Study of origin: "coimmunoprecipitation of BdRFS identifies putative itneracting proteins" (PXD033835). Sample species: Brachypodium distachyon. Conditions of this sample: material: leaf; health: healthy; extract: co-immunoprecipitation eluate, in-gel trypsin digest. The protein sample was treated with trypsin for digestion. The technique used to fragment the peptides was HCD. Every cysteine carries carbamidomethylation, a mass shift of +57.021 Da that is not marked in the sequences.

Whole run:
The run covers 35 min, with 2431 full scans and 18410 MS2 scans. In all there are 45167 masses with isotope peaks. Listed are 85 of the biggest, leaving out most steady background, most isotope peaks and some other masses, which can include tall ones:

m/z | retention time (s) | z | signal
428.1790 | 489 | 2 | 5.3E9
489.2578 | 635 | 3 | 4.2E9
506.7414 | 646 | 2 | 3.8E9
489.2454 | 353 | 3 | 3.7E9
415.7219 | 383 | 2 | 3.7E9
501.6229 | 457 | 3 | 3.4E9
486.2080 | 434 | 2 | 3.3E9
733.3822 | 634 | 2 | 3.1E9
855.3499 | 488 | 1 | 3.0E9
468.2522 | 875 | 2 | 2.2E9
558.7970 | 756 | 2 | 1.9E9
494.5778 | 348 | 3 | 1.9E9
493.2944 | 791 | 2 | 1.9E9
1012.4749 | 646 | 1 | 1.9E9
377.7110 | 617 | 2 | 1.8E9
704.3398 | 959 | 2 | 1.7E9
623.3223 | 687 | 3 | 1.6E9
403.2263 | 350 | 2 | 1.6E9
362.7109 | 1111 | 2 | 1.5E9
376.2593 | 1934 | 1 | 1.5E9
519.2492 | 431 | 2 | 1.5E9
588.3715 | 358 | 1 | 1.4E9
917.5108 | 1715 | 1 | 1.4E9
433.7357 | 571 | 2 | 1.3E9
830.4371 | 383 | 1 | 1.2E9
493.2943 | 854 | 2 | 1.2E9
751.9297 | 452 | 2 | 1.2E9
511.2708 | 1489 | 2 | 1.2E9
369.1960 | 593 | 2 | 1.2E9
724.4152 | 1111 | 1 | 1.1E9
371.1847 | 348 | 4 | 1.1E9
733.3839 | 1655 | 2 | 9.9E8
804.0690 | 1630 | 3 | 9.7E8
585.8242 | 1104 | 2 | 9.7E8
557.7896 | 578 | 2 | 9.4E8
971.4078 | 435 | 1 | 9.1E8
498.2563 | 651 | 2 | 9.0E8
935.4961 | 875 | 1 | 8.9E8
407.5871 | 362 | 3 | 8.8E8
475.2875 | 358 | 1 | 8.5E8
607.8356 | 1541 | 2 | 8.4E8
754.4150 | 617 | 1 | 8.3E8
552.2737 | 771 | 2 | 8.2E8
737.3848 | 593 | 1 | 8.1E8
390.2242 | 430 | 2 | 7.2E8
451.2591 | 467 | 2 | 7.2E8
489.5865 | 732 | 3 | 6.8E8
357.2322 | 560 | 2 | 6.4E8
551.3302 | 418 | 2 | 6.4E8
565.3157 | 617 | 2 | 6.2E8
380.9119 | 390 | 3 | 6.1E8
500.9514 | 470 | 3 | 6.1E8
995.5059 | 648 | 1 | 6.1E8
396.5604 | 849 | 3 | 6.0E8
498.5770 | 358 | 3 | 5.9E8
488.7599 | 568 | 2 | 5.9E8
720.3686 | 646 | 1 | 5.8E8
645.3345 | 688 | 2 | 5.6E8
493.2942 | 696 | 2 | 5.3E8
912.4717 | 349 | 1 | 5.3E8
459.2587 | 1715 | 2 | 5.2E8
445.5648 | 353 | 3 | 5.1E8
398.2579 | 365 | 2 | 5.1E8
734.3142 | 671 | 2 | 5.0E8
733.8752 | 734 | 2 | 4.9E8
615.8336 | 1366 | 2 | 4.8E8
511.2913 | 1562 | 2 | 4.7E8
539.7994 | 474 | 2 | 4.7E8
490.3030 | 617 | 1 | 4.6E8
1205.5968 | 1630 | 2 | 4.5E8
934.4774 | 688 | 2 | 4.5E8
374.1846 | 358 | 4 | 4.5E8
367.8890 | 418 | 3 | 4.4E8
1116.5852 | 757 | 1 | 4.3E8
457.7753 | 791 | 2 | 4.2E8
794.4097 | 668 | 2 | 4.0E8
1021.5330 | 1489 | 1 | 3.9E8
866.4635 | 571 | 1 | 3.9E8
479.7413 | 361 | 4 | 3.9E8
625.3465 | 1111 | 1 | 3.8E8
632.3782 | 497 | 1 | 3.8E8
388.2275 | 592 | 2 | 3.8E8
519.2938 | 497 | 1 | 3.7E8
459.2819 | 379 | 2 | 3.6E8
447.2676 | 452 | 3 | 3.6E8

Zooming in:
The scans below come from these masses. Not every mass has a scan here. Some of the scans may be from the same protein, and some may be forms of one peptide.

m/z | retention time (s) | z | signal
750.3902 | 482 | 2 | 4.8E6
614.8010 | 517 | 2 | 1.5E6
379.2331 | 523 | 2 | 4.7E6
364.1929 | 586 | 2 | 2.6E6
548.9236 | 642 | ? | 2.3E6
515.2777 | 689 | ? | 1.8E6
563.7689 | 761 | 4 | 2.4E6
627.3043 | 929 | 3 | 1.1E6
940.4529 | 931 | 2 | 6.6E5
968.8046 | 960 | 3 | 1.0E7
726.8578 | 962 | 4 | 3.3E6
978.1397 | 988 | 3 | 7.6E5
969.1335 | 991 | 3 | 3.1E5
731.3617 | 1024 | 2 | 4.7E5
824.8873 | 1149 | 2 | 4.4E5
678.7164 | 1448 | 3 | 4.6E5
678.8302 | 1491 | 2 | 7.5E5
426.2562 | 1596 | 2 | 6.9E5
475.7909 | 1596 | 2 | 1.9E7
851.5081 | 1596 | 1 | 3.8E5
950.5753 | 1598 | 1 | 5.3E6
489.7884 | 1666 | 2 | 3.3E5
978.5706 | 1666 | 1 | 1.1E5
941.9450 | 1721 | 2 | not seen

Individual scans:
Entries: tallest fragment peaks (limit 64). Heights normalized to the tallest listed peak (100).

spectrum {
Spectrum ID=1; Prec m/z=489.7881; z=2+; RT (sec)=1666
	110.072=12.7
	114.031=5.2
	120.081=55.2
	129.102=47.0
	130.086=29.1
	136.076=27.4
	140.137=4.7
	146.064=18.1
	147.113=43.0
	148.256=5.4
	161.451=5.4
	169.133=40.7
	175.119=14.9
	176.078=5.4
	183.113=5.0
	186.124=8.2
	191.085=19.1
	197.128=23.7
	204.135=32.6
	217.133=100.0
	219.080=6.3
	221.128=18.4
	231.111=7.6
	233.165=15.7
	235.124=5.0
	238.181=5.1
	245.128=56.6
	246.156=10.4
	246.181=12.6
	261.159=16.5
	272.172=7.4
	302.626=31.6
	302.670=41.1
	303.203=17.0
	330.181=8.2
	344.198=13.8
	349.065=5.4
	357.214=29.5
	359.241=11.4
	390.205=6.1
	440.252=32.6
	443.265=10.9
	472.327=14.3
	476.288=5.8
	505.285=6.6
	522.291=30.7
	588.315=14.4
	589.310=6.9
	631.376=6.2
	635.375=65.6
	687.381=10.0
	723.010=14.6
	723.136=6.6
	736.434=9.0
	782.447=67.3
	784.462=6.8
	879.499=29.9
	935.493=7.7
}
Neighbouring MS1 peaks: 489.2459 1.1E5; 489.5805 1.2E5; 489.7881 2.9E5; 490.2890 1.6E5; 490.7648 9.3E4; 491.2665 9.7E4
Call: VPFLFT[Formyl]VK
P(correct): 0.90
Protein: 33 kDa subunit of oxygen evolving system of photosystem II (LOC100827507, I1H3F3)
Matched peaks: 217.133 (PF-CO internal); 782.447 (y6); 635.375 (y5); 245.128 (PF internal); 120.081 (imm. F); 129.102 (y1-H2O); 147.113 (y1); 169.133 (a2); 440.252 (y7^2); 522.291 (y4); 879.499 (y7); 357.214 (y3-H2O); 130.086 (y1-NH3); 197.128 (b2); 261.159 (FL internal); 233.165 (FL-CO internal); 344.198 (b3); 246.181 (y2); 390.205 (LFT[Formyl] internal)

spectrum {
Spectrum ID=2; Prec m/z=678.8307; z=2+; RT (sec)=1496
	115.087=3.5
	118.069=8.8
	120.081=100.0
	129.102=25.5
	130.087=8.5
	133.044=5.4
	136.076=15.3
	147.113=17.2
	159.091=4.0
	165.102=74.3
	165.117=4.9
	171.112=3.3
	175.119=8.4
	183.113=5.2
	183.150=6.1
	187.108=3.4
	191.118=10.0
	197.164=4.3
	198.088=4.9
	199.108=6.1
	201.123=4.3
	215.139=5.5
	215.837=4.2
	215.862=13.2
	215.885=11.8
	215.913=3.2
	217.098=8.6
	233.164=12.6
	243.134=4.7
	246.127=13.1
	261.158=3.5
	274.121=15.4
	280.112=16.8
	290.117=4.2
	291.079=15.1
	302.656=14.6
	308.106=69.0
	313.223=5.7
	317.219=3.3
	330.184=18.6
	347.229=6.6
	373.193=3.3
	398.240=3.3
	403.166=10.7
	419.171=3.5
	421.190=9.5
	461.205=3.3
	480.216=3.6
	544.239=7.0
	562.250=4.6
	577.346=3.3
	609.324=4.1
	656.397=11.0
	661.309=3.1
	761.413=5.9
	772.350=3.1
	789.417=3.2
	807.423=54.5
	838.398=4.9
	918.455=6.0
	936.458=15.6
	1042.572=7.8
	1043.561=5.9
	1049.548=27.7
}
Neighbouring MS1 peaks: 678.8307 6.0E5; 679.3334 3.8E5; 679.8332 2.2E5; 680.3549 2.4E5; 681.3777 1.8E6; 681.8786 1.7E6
Call: FCLEPTS[Formyl]FTVK
P(correct): 0.85
Competing matches: another sequence or form (0.15)
Protein: 33 kDa subunit of oxygen evolving system of photosystem II (LOC100827507, I1H3F3)
Matched peaks: 120.081 (imm. F); 308.106 (b2); 807.423 (y7); 1049.548 (y9); 129.102 (y1-H2O); 147.113 (y1); 280.112 (a2); 936.458 (y8); 274.121 (CL internal); 246.127 (CL-CO internal); 403.166 (CLE internal); 421.190 (b3); 130.087 (y1-NH3); 347.229 (y3); 199.108 (PT internal); 918.455 (y8-H2O); 215.139 (LE-CO internal); 133.044 (imm. C(cam)); 183.113 (TV-H2O internal); 243.134 (LE internal); 562.250 (PTS[Formyl]FT internal); 201.123 (TV internal); 609.324 (y5); 461.205 (PTS[Formyl]F internal); 171.112 (PT-CO internal); 789.417 (y7-H2O)

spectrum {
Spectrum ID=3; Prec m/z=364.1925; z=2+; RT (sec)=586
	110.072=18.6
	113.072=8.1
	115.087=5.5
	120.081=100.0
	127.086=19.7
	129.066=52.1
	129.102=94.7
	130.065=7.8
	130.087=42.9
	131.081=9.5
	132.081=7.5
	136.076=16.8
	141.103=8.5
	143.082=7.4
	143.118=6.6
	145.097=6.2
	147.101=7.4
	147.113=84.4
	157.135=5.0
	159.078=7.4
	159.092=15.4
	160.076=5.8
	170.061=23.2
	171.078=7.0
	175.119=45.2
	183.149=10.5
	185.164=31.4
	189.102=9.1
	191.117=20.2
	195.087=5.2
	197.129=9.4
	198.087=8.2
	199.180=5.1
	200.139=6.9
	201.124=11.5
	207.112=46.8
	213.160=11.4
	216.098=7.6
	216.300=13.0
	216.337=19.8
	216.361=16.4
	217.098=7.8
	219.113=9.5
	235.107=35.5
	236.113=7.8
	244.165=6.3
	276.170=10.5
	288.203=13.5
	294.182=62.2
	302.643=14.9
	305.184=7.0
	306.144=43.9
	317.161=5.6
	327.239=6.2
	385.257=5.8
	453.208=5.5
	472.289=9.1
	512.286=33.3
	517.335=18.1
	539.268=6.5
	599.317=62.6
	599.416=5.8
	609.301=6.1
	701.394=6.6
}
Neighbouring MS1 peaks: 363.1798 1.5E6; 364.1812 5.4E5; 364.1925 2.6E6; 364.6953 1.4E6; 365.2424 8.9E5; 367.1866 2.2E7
Call: GASFAFK
P(correct): 0.40
Competing matches: another sequence or form (0.60)
Protein: Adenylyl cyclase-associated protein (LOC100833638, I1GNV7), if the peptide is right
Matched peaks: 120.081 (imm. F); 129.102 (y1-H2O); 147.113 (y1); 599.317 (y5); 294.182 (y2); 129.066 (b2); 306.144 (ASF internal); 130.087 (y1-NH3); 512.286 (y4); 276.170 (y2-H2O); 198.087 (b3-H2O); 216.098 (b3)

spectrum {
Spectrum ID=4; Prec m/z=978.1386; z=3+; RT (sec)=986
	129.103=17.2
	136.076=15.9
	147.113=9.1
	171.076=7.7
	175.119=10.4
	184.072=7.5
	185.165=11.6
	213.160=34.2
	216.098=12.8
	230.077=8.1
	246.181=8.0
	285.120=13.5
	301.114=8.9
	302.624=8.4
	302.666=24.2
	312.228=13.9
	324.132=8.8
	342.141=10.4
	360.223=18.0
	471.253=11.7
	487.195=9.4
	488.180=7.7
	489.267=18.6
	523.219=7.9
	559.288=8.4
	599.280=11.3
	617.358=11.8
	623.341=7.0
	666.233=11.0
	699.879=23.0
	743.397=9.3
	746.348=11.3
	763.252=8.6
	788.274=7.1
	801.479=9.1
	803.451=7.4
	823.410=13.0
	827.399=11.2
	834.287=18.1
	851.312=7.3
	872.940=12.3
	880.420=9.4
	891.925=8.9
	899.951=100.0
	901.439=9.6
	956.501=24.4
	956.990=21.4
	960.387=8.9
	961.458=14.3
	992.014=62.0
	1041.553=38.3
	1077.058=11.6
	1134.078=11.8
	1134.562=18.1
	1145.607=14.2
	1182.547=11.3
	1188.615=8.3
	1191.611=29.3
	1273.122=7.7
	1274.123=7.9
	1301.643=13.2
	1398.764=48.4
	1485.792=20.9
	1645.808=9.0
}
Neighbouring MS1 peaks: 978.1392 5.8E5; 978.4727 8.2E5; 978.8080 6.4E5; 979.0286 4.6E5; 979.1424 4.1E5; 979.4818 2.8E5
Call: GGS[Formyl]TGYDNAVALPAGGRGDEEELAKENVK
P(correct): 0.55
Competing matches: GGST[Formyl]GYDNAVALPAGGRGDEEELAKENVK (0.30); another sequence or form (0.15)
Too few site-determining ions to place the modification firmly.
Protein: 33 kDa subunit of oxygen evolving system of photosystem II (LOC100827507, I1H3F3)
Matched peaks for the leading candidate: 899.951 (y17^2); 992.014 (y19^2); 1041.553 (y20^2); 1191.611 (y23^2); 956.501 (y18^2); 489.267 (y4); 834.287 (b9-NH3); 360.223 (y3); 129.103 (y1-H2O); 136.076 (imm. Y); 1301.643 (y25^2); 617.358 (y5); 1134.078 (y22^2); 471.253 (y4-H2O); 1077.058 (y21^2); 666.233 (b7); 147.113 (y1); 801.479 (y7); 301.114 (DNA internal); 763.252 (b8-NH3); 1188.615 (y10); 230.077 (b3); 246.181 (y2); 1273.122 (y24^2); 851.312 (b9)

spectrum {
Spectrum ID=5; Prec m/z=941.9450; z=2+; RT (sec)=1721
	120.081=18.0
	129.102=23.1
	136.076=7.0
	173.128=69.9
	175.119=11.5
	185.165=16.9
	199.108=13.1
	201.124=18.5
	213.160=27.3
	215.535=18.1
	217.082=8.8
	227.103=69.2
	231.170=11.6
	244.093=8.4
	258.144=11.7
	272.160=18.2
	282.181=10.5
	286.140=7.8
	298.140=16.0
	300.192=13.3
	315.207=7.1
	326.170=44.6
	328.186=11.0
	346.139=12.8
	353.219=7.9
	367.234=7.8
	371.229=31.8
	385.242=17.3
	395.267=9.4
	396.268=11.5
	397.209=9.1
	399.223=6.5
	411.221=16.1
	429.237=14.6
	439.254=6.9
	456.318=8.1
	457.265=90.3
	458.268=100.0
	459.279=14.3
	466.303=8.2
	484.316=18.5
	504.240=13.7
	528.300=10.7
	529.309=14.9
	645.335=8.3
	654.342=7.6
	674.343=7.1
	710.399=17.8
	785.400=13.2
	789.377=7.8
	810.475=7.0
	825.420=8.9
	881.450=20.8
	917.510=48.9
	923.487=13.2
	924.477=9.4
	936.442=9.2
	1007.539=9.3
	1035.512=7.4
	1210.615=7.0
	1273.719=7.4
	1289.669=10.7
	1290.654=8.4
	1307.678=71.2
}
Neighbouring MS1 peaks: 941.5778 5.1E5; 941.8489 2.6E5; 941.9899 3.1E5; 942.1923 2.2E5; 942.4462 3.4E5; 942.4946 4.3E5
Call: none found
Some peaks fit a peptide that may have been co-isolated: IVDTFPGQSIDFFGALR/2 at m/z 941.99, with 175.119 (y1); 213.160 (b2); 328.186 (b3); 429.237 (b4); 710.399 (y6); 825.420 (y7); 1210.615 (y11); 1307.678 (y12)

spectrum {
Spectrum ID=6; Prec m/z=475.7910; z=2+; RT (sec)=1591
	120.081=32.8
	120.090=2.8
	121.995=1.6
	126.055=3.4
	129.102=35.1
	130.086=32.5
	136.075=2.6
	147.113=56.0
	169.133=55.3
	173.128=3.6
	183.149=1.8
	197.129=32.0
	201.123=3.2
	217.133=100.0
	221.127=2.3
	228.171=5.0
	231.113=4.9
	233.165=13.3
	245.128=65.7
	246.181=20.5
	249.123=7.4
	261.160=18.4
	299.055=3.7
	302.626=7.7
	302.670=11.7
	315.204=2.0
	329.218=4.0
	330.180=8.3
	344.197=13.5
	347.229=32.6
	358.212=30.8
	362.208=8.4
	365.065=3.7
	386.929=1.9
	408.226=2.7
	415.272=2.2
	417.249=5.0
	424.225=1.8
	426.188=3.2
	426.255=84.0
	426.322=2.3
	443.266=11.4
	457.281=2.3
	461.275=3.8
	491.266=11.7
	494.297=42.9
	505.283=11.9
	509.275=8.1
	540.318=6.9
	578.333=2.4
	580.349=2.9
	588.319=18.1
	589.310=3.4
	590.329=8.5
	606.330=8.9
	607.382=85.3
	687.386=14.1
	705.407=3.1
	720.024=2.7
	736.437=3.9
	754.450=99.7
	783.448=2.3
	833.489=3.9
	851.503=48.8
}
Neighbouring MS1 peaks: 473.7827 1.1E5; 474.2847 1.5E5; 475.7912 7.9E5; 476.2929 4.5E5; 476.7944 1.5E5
Against scan 1, this peptide measures about 27.99 Da lighter. Recurring here: that scan's b2, b3, y1 and y2. Moved by the same mass, divided by the ion's charge: scan 1's y4 to 494.297, y5 to 607.382, y6 to 754.450, y7 to 851.503, y7^2 to 426.255.
Call: VPFLFTVK
P(correct): 0.99
Protein: 33 kDa subunit of oxygen evolving system of photosystem II (LOC100827507, I1H3F3)
Matched peaks: 217.133 (PF-CO internal); 754.450 (y6); 607.382 (y5); 426.255 (y7^2); 245.128 (PF internal); 147.113 (y1); 169.133 (a2); 851.503 (y7); 494.297 (y4); 129.102 (y1-H2O); 120.081 (imm. F); 347.229 (y3); 130.086 (y1-NH3); 197.129 (b2); 358.212 (PFL internal); 246.181 (y2); 261.160 (FL internal); 687.386 (b6-H2O); 344.197 (b3); 233.165 (FL-CO internal); 505.283 (PFLF internal); 606.330 (PFLFT internal); 362.208 (LFT internal); 509.275 (FLFT internal); 249.123 (FT internal); 228.171 (y2-H2O); 417.249 (y7-H2O^2); 231.113 (FT-H2O internal); 329.218 (y3-H2O); 736.437 (y6-H2O); 833.489 (y7-H2O); 461.275 (LFTV internal); 173.128 (TV-CO internal); 201.123 (TV internal); 408.226 (FLF internal); 221.127 (FT-CO internal); 457.281 (b4)

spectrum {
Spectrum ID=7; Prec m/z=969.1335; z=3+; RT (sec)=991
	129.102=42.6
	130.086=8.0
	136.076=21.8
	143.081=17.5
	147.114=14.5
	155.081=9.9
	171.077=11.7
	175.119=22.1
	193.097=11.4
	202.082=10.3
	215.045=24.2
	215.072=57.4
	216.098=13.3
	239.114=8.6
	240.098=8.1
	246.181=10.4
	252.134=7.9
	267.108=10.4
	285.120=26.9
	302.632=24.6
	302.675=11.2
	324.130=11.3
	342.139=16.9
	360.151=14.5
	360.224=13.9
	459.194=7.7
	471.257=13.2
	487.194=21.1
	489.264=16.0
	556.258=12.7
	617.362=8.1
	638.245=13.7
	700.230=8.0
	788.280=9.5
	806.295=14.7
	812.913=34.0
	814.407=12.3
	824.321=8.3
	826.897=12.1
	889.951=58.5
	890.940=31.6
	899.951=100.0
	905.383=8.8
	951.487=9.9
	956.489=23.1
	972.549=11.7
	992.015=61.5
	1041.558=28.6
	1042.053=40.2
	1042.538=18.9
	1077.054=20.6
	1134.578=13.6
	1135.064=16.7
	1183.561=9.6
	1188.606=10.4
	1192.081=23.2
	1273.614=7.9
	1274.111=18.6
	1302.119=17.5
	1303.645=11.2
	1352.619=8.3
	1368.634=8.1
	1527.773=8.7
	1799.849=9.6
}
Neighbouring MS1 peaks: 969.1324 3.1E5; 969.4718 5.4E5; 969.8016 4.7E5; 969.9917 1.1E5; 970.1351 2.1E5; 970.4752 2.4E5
Call: GGSTGYDN[Deamidated]AVALPAGGRGDEEELAKENVK
P(correct): 0.98
Protein: 33 kDa subunit of oxygen evolving system of photosystem II (LOC100827507, I1H3F3)
Matched peaks: 899.951 (y17^2); 992.015 (y19^2); 129.102 (y1-H2O); 1042.053 (y20^2 isotope); 890.940 (y17-H2O^2); 1041.558 (y20^2); 285.120 (b4-H2O); 1192.081 (y23^2); 956.489 (y18^2); 136.076 (imm. Y); 1077.054 (y21^2); 1042.538 (y9-NH3); 1274.111 (y24^2 isotope); 1302.119 (y25^2); 342.139 (b5-H2O); 489.264 (y4); 806.295 (b9-H2O); 147.114 (y1); 360.151 (b5); 360.224 (y3); 638.245 (b7); 1134.578 (y22^2); 471.257 (y4-H2O); 1303.645 (y11); 246.181 (y2); 1188.606 (y10); 202.082 (b3); 1183.561 (y23-NH3^2); 824.321 (b9); 617.362 (y5); 130.086 (y1-NH3); 1273.614 (y24^2)

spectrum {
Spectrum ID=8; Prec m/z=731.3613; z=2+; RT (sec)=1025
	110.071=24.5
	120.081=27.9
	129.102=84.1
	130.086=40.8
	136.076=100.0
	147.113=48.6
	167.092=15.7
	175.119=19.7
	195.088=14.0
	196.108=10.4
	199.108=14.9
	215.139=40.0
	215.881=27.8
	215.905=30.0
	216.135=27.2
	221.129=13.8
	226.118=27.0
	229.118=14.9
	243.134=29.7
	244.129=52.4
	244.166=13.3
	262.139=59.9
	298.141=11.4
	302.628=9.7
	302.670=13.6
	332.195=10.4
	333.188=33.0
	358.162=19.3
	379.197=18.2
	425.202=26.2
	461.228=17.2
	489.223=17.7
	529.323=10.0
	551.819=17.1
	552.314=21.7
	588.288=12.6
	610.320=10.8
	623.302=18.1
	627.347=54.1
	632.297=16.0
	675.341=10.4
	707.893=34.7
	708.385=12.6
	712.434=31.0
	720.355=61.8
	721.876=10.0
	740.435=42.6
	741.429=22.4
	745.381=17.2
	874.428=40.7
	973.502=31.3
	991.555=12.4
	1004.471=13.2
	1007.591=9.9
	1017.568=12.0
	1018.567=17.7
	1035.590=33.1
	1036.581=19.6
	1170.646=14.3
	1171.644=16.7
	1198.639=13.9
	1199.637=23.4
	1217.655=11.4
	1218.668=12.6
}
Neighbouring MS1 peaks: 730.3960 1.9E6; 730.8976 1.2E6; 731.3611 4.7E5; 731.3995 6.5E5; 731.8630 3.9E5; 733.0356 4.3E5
Call: FFGHVEISPDGTR
P(correct): 0.99
Protein: Alpha-1,4 glucan phosphorylase (LOC100827967, I1HTF8)
Matched peaks: 874.428 (y8); 333.188 (y3); 973.502 (y9); 120.081 (imm. F); 110.071 (imm. H); 175.119 (y1); 489.223 (b4); 745.381 (y7); 461.228 (a4); 632.297 (y6); 588.288 (b5)

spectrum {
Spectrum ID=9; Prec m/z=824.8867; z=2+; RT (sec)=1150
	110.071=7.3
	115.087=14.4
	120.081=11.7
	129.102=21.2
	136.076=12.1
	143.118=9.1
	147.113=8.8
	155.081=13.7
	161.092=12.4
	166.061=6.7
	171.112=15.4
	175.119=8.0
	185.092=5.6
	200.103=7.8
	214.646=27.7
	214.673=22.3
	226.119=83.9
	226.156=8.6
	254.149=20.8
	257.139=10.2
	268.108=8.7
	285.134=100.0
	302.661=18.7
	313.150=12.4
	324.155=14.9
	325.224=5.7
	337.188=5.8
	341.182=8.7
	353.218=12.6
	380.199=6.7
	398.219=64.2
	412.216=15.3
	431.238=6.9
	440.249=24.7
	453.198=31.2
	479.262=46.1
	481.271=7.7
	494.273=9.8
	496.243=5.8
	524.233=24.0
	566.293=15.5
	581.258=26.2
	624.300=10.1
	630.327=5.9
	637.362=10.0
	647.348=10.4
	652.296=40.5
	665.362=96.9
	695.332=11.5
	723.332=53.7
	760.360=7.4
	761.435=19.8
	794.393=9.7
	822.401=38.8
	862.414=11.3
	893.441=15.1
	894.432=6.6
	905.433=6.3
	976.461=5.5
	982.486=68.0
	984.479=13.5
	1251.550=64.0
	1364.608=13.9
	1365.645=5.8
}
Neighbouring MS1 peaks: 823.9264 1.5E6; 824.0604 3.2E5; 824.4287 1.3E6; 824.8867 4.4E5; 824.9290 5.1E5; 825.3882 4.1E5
Call: FHLPGETEEDFATR
P(correct): 0.90
Protein: 4-aminobutyrate--pyruvate transaminase (LOC100839166, I1J1T1)
Matched peaks: 285.134 (b2); 398.219 (b3); 1251.550 (y11); 120.081 (imm. F); 257.139 (a2); 494.273 (y4); 175.119 (y1); 110.071 (imm. H)

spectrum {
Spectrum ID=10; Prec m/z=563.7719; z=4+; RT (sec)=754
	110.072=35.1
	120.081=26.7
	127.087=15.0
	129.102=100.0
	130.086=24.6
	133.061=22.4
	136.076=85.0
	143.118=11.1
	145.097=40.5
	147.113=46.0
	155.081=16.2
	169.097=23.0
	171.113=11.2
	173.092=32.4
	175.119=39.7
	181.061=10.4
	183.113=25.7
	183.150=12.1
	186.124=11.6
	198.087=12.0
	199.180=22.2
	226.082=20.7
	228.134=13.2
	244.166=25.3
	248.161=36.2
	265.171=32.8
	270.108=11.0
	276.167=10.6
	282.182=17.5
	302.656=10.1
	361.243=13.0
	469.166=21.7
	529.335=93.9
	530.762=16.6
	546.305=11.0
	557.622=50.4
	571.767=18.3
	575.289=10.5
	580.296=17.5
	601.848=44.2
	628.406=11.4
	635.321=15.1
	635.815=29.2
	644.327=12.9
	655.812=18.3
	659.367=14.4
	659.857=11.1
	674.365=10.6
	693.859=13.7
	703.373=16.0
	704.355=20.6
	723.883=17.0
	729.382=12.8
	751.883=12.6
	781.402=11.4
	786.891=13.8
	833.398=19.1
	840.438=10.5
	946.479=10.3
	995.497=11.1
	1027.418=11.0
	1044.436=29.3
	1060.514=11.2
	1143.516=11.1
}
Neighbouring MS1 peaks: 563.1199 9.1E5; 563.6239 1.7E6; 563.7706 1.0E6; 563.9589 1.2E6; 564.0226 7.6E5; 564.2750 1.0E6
Call: TAATDGYDAVQVGYHGVREDK
P(correct): 0.99
Protein: Large ribosomal subunit protein uL3c (LOC100835651, A0A0Q3J4F2)
Matched peaks: 129.102 (y1-H2O); 136.076 (imm. Y); 147.113 (y1); 145.097 (a2); 110.072 (imm. H); 173.092 (b2); 635.815 (y11-NH3^2); 130.086 (y1-NH3); 580.296 (y10^2); 530.762 (y9^2); 155.081 (b2-H2O); 703.373 (y6); 635.321 (y11-H2O^2); 786.891 (y14^2); 693.859 (y12^2); 644.327 (y11^2); 729.382 (y13^2); 1060.514 (y9); 840.438 (y7)

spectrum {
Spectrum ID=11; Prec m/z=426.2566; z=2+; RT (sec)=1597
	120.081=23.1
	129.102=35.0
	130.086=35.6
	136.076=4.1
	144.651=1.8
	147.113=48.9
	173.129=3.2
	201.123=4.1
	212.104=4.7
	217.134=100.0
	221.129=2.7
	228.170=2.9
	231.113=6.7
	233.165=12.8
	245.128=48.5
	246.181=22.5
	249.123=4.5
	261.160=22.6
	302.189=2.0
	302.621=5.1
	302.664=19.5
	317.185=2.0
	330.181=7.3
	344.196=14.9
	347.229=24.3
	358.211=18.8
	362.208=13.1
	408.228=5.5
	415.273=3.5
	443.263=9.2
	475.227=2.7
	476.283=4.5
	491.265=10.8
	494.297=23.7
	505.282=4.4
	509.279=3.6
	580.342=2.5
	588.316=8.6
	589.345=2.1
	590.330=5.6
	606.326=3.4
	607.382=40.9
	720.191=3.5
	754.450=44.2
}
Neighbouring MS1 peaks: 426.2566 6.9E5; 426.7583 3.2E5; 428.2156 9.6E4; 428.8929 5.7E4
Compared with scan 6, the neutral mass is about 99.07 Da lighter. The two peak together, so the shorter may have broken off the longer in the ion source. Recurring here: scan 6's y1, y2, y3, y4, y5 and y6. Shifted by that mass: scan 6's b3 to 245.128 (b2 here), b4 to 358.211 (b3 here).
Call: PFLFTVK
P(correct): 0.99
Protein: 33 kDa subunit of oxygen evolving system of photosystem II (LOC100827507, I1H3F3)
Matched peaks: 217.134 (a2); 147.113 (y1); 245.128 (b2); 754.450 (y6); 607.382 (y5); 130.086 (y1-NH3); 129.102 (y1-H2O); 347.229 (y3); 494.297 (y4); 120.081 (imm. F); 261.160 (FL internal); 246.181 (y2); 358.211 (b3); 344.196 (LFT-H2O internal); 362.208 (LFT internal); 233.165 (FL-CO internal); 588.316 (b5-H2O); 231.113 (FT-H2O internal); 408.228 (FLF internal); 476.283 (y4-H2O); 249.123 (FT internal); 505.282 (b4); 201.123 (TV internal); 509.279 (FLFT internal); 606.326 (b5); 173.129 (TV-CO internal); 228.170 (y2-H2O); 221.129 (FT-CO internal)

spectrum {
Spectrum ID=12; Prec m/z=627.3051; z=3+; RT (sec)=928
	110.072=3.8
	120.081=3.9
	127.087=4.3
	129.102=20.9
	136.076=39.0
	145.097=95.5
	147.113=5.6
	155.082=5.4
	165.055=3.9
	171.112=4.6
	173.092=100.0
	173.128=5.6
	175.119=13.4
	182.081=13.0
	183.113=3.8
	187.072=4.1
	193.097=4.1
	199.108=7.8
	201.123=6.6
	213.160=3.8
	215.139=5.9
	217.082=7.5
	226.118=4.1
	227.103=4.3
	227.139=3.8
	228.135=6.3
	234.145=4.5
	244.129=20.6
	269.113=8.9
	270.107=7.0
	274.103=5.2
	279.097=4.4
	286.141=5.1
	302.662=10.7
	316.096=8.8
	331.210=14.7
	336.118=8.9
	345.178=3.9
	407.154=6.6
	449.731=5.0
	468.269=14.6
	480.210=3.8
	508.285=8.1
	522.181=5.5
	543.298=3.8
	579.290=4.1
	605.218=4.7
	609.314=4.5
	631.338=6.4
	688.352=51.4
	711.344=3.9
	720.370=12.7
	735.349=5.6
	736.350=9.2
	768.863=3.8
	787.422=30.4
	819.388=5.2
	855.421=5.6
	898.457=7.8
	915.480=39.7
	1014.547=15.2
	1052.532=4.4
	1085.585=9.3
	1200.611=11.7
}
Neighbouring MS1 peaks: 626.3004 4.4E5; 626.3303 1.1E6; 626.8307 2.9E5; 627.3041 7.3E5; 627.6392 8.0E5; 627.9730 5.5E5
Compared with scan 10, this peptide measures about 372.17 Da lighter. Recurring here: that scan's b2. Shifted by that mass, divided by the ion's charge: scan 10's y6 to 331.210 (y3 here), y7 to 468.269 (y4 here), y9 to 688.352 (y6 here), y13^2 to 543.298 (y10^2 here).
Call: TAATDGYDAVQVGYHGVR
P(correct): 0.99
Protein: Large ribosomal subunit protein uL3c (LOC100835651, A0A0Q3J4F2)
Matched peaks: 173.092 (b2); 145.097 (a2); 688.352 (y6); 915.480 (y8); 136.076 (imm. Y); 787.422 (y7); 244.129 (b3); 1014.547 (y9); 331.210 (y3); 468.269 (y4); 175.119 (y1); 1200.611 (y11); 1085.585 (y10); 336.118 (DGY internal); 898.457 (y8-NH3); 217.082 (TD internal); 407.154 (GYDA internal); 631.338 (y5); 228.135 (VQ internal); 155.082 (b2-H2O); 274.103 (TDG internal); 286.141 (DAV internal); 449.731 (y8-NH3^2); 171.112 (AV internal); 279.097 (YD internal); 226.118 (b3-H2O); 187.072 (DA internal); 345.178 (b4); 543.298 (y10^2); 110.072 (imm. H)

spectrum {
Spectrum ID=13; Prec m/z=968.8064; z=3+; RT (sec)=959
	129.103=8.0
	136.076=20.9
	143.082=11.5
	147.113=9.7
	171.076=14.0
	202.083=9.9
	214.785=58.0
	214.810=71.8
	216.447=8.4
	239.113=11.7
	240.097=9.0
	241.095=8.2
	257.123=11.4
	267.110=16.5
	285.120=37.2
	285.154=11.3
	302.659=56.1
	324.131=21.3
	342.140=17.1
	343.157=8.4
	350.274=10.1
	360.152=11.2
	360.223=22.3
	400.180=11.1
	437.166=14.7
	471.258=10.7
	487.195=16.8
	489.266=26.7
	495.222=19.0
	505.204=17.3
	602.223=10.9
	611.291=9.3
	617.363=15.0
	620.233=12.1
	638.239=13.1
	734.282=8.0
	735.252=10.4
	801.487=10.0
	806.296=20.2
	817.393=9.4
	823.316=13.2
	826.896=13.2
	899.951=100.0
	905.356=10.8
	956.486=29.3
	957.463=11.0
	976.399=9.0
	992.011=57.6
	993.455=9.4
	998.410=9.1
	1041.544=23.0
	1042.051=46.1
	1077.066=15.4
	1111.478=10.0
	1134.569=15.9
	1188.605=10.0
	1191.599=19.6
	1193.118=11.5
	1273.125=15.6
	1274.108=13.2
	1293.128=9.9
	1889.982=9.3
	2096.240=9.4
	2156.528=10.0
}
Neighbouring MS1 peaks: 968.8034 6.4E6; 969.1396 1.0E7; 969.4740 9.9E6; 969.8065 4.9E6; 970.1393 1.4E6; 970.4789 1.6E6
Against scan 7, the neutral mass is about 0.98 Da lighter. Recurring here: that scan's y4, y5, y10, y17^2, y18^2, y19^2, y20^2 and y21^2. Moved by the same mass, divided by the ion's charge: that scan's y23^2 to 1191.599, y24^2 to 1273.125.
Call: GGSTGYDNAVALPAGGRGDEEELAKENVK
P(correct): 0.99
Protein: 33 kDa subunit of oxygen evolving system of photosystem II (LOC100827507, I1H3F3)
Matched peaks: 899.951 (y17^2); 992.011 (y19^2); 1042.051 (y20^2 isotope); 285.120 (b4-H2O); 956.486 (y18^2); 489.266 (y4); 1041.544 (y20^2); 360.223 (y3); 136.076 (imm. Y); 806.296 (b9-NH3); 1191.599 (y23^2); 505.204 (b6-H2O); 342.140 (b5-H2O); 1273.125 (y24^2); 1077.066 (y21^2); 617.363 (y5); 437.166 (TGYD internal); 823.316 (b9); 638.239 (b7); 620.233 (b7-H2O); 285.154 (NAV internal); 360.152 (b5); 400.180 (DNAV internal); 905.356 (b10-NH3); 471.258 (y4-H2O); 735.252 (b8-NH3); 801.487 (y7); 1188.605 (y10); 202.083 (b3); 1293.128 (y25-NH3^2); 147.113 (y1); 976.399 (b11-NH3); 129.103 (y1-H2O); 734.282 (b8-H2O)

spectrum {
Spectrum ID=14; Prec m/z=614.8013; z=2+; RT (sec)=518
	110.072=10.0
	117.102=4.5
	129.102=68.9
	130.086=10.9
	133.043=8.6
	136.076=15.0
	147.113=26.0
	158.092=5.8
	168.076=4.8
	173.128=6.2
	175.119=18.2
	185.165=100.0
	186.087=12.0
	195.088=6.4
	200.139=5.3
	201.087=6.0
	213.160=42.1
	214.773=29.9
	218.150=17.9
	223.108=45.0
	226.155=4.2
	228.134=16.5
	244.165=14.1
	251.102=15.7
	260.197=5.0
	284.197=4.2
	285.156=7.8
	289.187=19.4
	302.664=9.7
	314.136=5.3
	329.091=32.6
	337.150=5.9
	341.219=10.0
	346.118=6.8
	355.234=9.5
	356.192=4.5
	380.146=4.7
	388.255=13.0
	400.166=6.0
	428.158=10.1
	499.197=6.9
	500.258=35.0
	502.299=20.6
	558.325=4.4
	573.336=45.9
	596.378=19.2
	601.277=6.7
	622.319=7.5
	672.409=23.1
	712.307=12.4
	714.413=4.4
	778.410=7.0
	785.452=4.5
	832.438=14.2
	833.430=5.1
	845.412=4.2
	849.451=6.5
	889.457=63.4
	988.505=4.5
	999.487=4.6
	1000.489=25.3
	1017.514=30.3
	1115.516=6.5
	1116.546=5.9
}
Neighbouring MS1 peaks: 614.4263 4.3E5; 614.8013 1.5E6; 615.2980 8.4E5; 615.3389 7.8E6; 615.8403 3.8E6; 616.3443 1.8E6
Call: SYEAGVGVM[Oxidation]ATK
P(correct): 0.70
Competing matches: another sequence or form (0.30)
Protein: Large ribosomal subunit protein uL3c (LOC100835651, A0A0Q3J4F2), if the peptide is right
Matched peaks: 129.102 (y1-H2O); 223.108 (a2); 147.113 (y1); 251.102 (b2); 136.076 (imm. Y); 130.086 (y1-NH3); 302.664 (y6-H2O^2); 622.319 (y6); 778.410 (y8); 849.451 (y9); 380.146 (b3); 785.452 (y9-CH4SO); 558.325 (y6-CH4SO); 714.413 (y8-CH4SO)

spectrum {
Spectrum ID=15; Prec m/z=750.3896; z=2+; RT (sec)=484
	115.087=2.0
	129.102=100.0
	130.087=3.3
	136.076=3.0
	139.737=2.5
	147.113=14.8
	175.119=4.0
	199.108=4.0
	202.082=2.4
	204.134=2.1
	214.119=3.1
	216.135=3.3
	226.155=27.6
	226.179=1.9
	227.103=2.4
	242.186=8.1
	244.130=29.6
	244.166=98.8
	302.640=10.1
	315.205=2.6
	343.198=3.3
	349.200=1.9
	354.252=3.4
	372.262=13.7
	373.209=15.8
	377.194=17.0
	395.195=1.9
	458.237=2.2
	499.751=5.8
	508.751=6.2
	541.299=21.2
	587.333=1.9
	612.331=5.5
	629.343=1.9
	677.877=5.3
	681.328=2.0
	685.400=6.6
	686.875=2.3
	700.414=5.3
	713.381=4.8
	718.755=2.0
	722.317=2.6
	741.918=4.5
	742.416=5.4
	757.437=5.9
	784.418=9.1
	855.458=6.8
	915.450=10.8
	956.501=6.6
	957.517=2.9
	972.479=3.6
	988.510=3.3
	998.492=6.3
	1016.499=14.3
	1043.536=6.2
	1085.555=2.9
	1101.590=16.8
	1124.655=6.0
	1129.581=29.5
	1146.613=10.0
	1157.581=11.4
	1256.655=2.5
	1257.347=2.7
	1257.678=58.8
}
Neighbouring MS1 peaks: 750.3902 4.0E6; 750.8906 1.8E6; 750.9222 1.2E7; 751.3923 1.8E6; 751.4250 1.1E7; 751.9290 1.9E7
Call: SGVVNSTAATAPAPEK
P(correct): 0.95
Protein: Adenylyl cyclase-associated protein (LOC100833638, I1GNV7)
Matched peaks: 129.102 (y1-H2O); 244.130 (b3); 541.299 (y5); 373.209 (y3); 147.113 (y1); 1157.581 (y12); 784.418 (y8); 855.458 (y9); 956.501 (y10); 1043.536 (y11); 612.331 (y6); 713.381 (y7); 130.087 (y1-NH3); 343.198 (b4); 216.135 (a3); 315.205 (a4); 1256.655 (y13); 395.195 (PAPE internal)

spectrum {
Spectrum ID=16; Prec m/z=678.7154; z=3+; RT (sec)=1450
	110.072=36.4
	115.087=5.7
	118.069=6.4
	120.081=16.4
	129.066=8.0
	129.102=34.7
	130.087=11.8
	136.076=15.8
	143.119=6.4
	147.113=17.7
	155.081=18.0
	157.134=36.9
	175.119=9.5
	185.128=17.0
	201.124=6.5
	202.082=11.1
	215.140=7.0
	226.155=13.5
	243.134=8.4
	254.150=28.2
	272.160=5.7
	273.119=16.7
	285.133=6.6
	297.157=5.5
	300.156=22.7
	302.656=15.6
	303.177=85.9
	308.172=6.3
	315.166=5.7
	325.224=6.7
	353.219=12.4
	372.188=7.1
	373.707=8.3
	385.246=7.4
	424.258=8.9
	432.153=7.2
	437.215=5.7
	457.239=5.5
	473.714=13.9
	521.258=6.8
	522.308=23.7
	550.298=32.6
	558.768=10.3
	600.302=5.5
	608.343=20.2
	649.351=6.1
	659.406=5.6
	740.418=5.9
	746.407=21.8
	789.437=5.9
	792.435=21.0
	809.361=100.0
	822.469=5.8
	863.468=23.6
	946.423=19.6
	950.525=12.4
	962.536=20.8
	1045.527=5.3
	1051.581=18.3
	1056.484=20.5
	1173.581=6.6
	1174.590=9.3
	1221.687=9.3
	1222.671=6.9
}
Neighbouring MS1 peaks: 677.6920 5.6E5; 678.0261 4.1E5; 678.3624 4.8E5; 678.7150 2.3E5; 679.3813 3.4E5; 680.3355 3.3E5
Call: ALSNAVGSLGITGAYAEALKK
P(correct): 0.90
Protein: Alpha-1,4 glucan phosphorylase (LOC100827967, I1HTF8)
Matched peaks: 157.134 (a2); 129.102 (y1-H2O); 254.150 (b3-H2O); 1051.581 (y10); 147.113 (y1); 185.128 (b2); 136.076 (imm. Y); 950.525 (y9); 130.087 (y1-NH3); 1221.687 (y12); 789.437 (y16^2); 822.469 (y7); 272.160 (b3); 659.406 (y6); 457.239 (b5)

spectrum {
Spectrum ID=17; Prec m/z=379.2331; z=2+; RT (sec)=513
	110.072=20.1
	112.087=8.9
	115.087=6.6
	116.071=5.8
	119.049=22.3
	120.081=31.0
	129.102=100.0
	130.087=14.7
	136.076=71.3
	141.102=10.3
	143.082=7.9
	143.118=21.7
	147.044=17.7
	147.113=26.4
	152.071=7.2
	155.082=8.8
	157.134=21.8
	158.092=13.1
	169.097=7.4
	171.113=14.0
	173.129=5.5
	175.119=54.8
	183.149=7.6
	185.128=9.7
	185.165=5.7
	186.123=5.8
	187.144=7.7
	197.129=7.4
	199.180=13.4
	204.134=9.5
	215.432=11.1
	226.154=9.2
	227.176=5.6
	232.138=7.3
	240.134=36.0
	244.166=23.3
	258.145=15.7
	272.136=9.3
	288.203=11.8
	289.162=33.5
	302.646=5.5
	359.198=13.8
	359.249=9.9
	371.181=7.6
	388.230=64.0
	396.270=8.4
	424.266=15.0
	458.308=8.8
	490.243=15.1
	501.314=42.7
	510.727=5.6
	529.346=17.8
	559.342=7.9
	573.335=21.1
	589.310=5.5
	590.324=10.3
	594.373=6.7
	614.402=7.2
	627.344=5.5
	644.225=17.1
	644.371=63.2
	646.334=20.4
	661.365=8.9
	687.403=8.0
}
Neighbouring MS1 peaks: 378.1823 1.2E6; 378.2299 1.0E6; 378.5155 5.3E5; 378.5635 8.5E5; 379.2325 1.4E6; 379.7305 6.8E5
Call: IADGLLR
P(correct): 0.75
Competing matches: another sequence or form (0.25)
Matched peaks: 644.371 (y6); 175.119 (y1); 157.134 (a2); 573.335 (y5); 158.092 (y1-NH3); 288.203 (y2); 185.128 (b2); 112.087 (imm. R-NH3); 458.308 (y4); 627.344 (y6-NH3)

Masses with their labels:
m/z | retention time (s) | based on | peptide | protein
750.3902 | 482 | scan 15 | SGVVNSTAATAPAPEK | Adenylyl cyclase-associated protein (I1GNV7)
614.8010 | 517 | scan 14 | SYEAGVGVM[Oxidation]ATK (uncertain) | Large ribosomal subunit protein uL3c (A0A0Q3J4F2), if the peptide is right
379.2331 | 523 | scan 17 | IADGLLR (uncertain) | -
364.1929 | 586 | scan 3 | GASFAFK (only a guess) | Adenylyl cyclase-associated protein (I1GNV7), if the peptide is right
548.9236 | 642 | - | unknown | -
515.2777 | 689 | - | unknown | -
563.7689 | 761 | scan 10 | TAATDGYDAVQVGYHGVREDK | Large ribosomal subunit protein uL3c (A0A0Q3J4F2)
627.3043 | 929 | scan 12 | TAATDGYDAVQVGYHGVR | Large ribosomal subunit protein uL3c (A0A0Q3J4F2)
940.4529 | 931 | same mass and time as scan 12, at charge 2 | TAATDGYDAVQVGYHGVR | Large ribosomal subunit protein uL3c (A0A0Q3J4F2)
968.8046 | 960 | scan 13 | GGSTGYDNAVALPAGGRGDEEELAKENVK | 33 kDa subunit of oxygen evolving system of photosystem II (I1H3F3)
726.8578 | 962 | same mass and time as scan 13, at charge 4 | GGSTGYDNAVALPAGGRGDEEELAKENVK | 33 kDa subunit of oxygen evolving system of photosystem II (I1H3F3)
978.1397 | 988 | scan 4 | GGS[Formyl]TGYDNAVALPAGGRGDEEELAKENVK (site uncertain) | 33 kDa subunit of oxygen evolving system of photosystem II (I1H3F3)
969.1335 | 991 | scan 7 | GGSTGYDN[Deamidated]AVALPAGGRGDEEELAKENVK | 33 kDa subunit of oxygen evolving system of photosystem II (I1H3F3)
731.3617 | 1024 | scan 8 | FFGHVEISPDGTR | Alpha-1,4 glucan phosphorylase (I1HTF8)
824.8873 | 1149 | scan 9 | FHLPGETEEDFATR | 4-aminobutyrate--pyruvate transaminase (I1J1T1)
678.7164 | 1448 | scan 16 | ALSNAVGSLGITGAYAEALKK | Alpha-1,4 glucan phosphorylase (I1HTF8)
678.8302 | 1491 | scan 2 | FCLEPTS[Formyl]FTVK | 33 kDa subunit of oxygen evolving system of photosystem II (I1H3F3)
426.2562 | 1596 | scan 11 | PFLFTVK | 33 kDa subunit of oxygen evolving system of photosystem II (I1H3F3)
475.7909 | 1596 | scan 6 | VPFLFTVK | 33 kDa subunit of oxygen evolving system of photosystem II (I1H3F3)
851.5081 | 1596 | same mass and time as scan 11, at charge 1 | PFLFTVK | 33 kDa subunit of oxygen evolving system of photosystem II (I1H3F3)
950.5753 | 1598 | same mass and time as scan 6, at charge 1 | VPFLFTVK | 33 kDa subunit of oxygen evolving system of photosystem II (I1H3F3)
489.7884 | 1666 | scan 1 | VPFLFT[Formyl]VK | 33 kDa subunit of oxygen evolving system of photosystem II (I1H3F3)
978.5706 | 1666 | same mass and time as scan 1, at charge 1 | VPFLFT[Formyl]VK | 33 kDa subunit of oxygen evolving system of photosystem II (I1H3F3)
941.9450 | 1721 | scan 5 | unknown | -

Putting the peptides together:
- Scans 1, 2, 4, 6, 7, 11 and 13: 4 peptides of 33 kDa subunit of oxygen evolving system of photosystem II (LOC100827507, I1H3F3). These scans cover residues 132-142, 205-212 and 244-272 of its 330 residues.
- Scans 8 and 16: 2 peptides of Alpha-1,4 glucan phosphorylase (LOC100827967, I1HTF8). These scans cover residues 88-108 and 196-208 of its 833 residues.
- Scans 10 and 12: 2 peptides of Large ribosomal subunit protein uL3c (LOC100835651, A0A0Q3J4F2). These scans cover residues 81-101 of its 258 residues. Scan 14 may belong here too.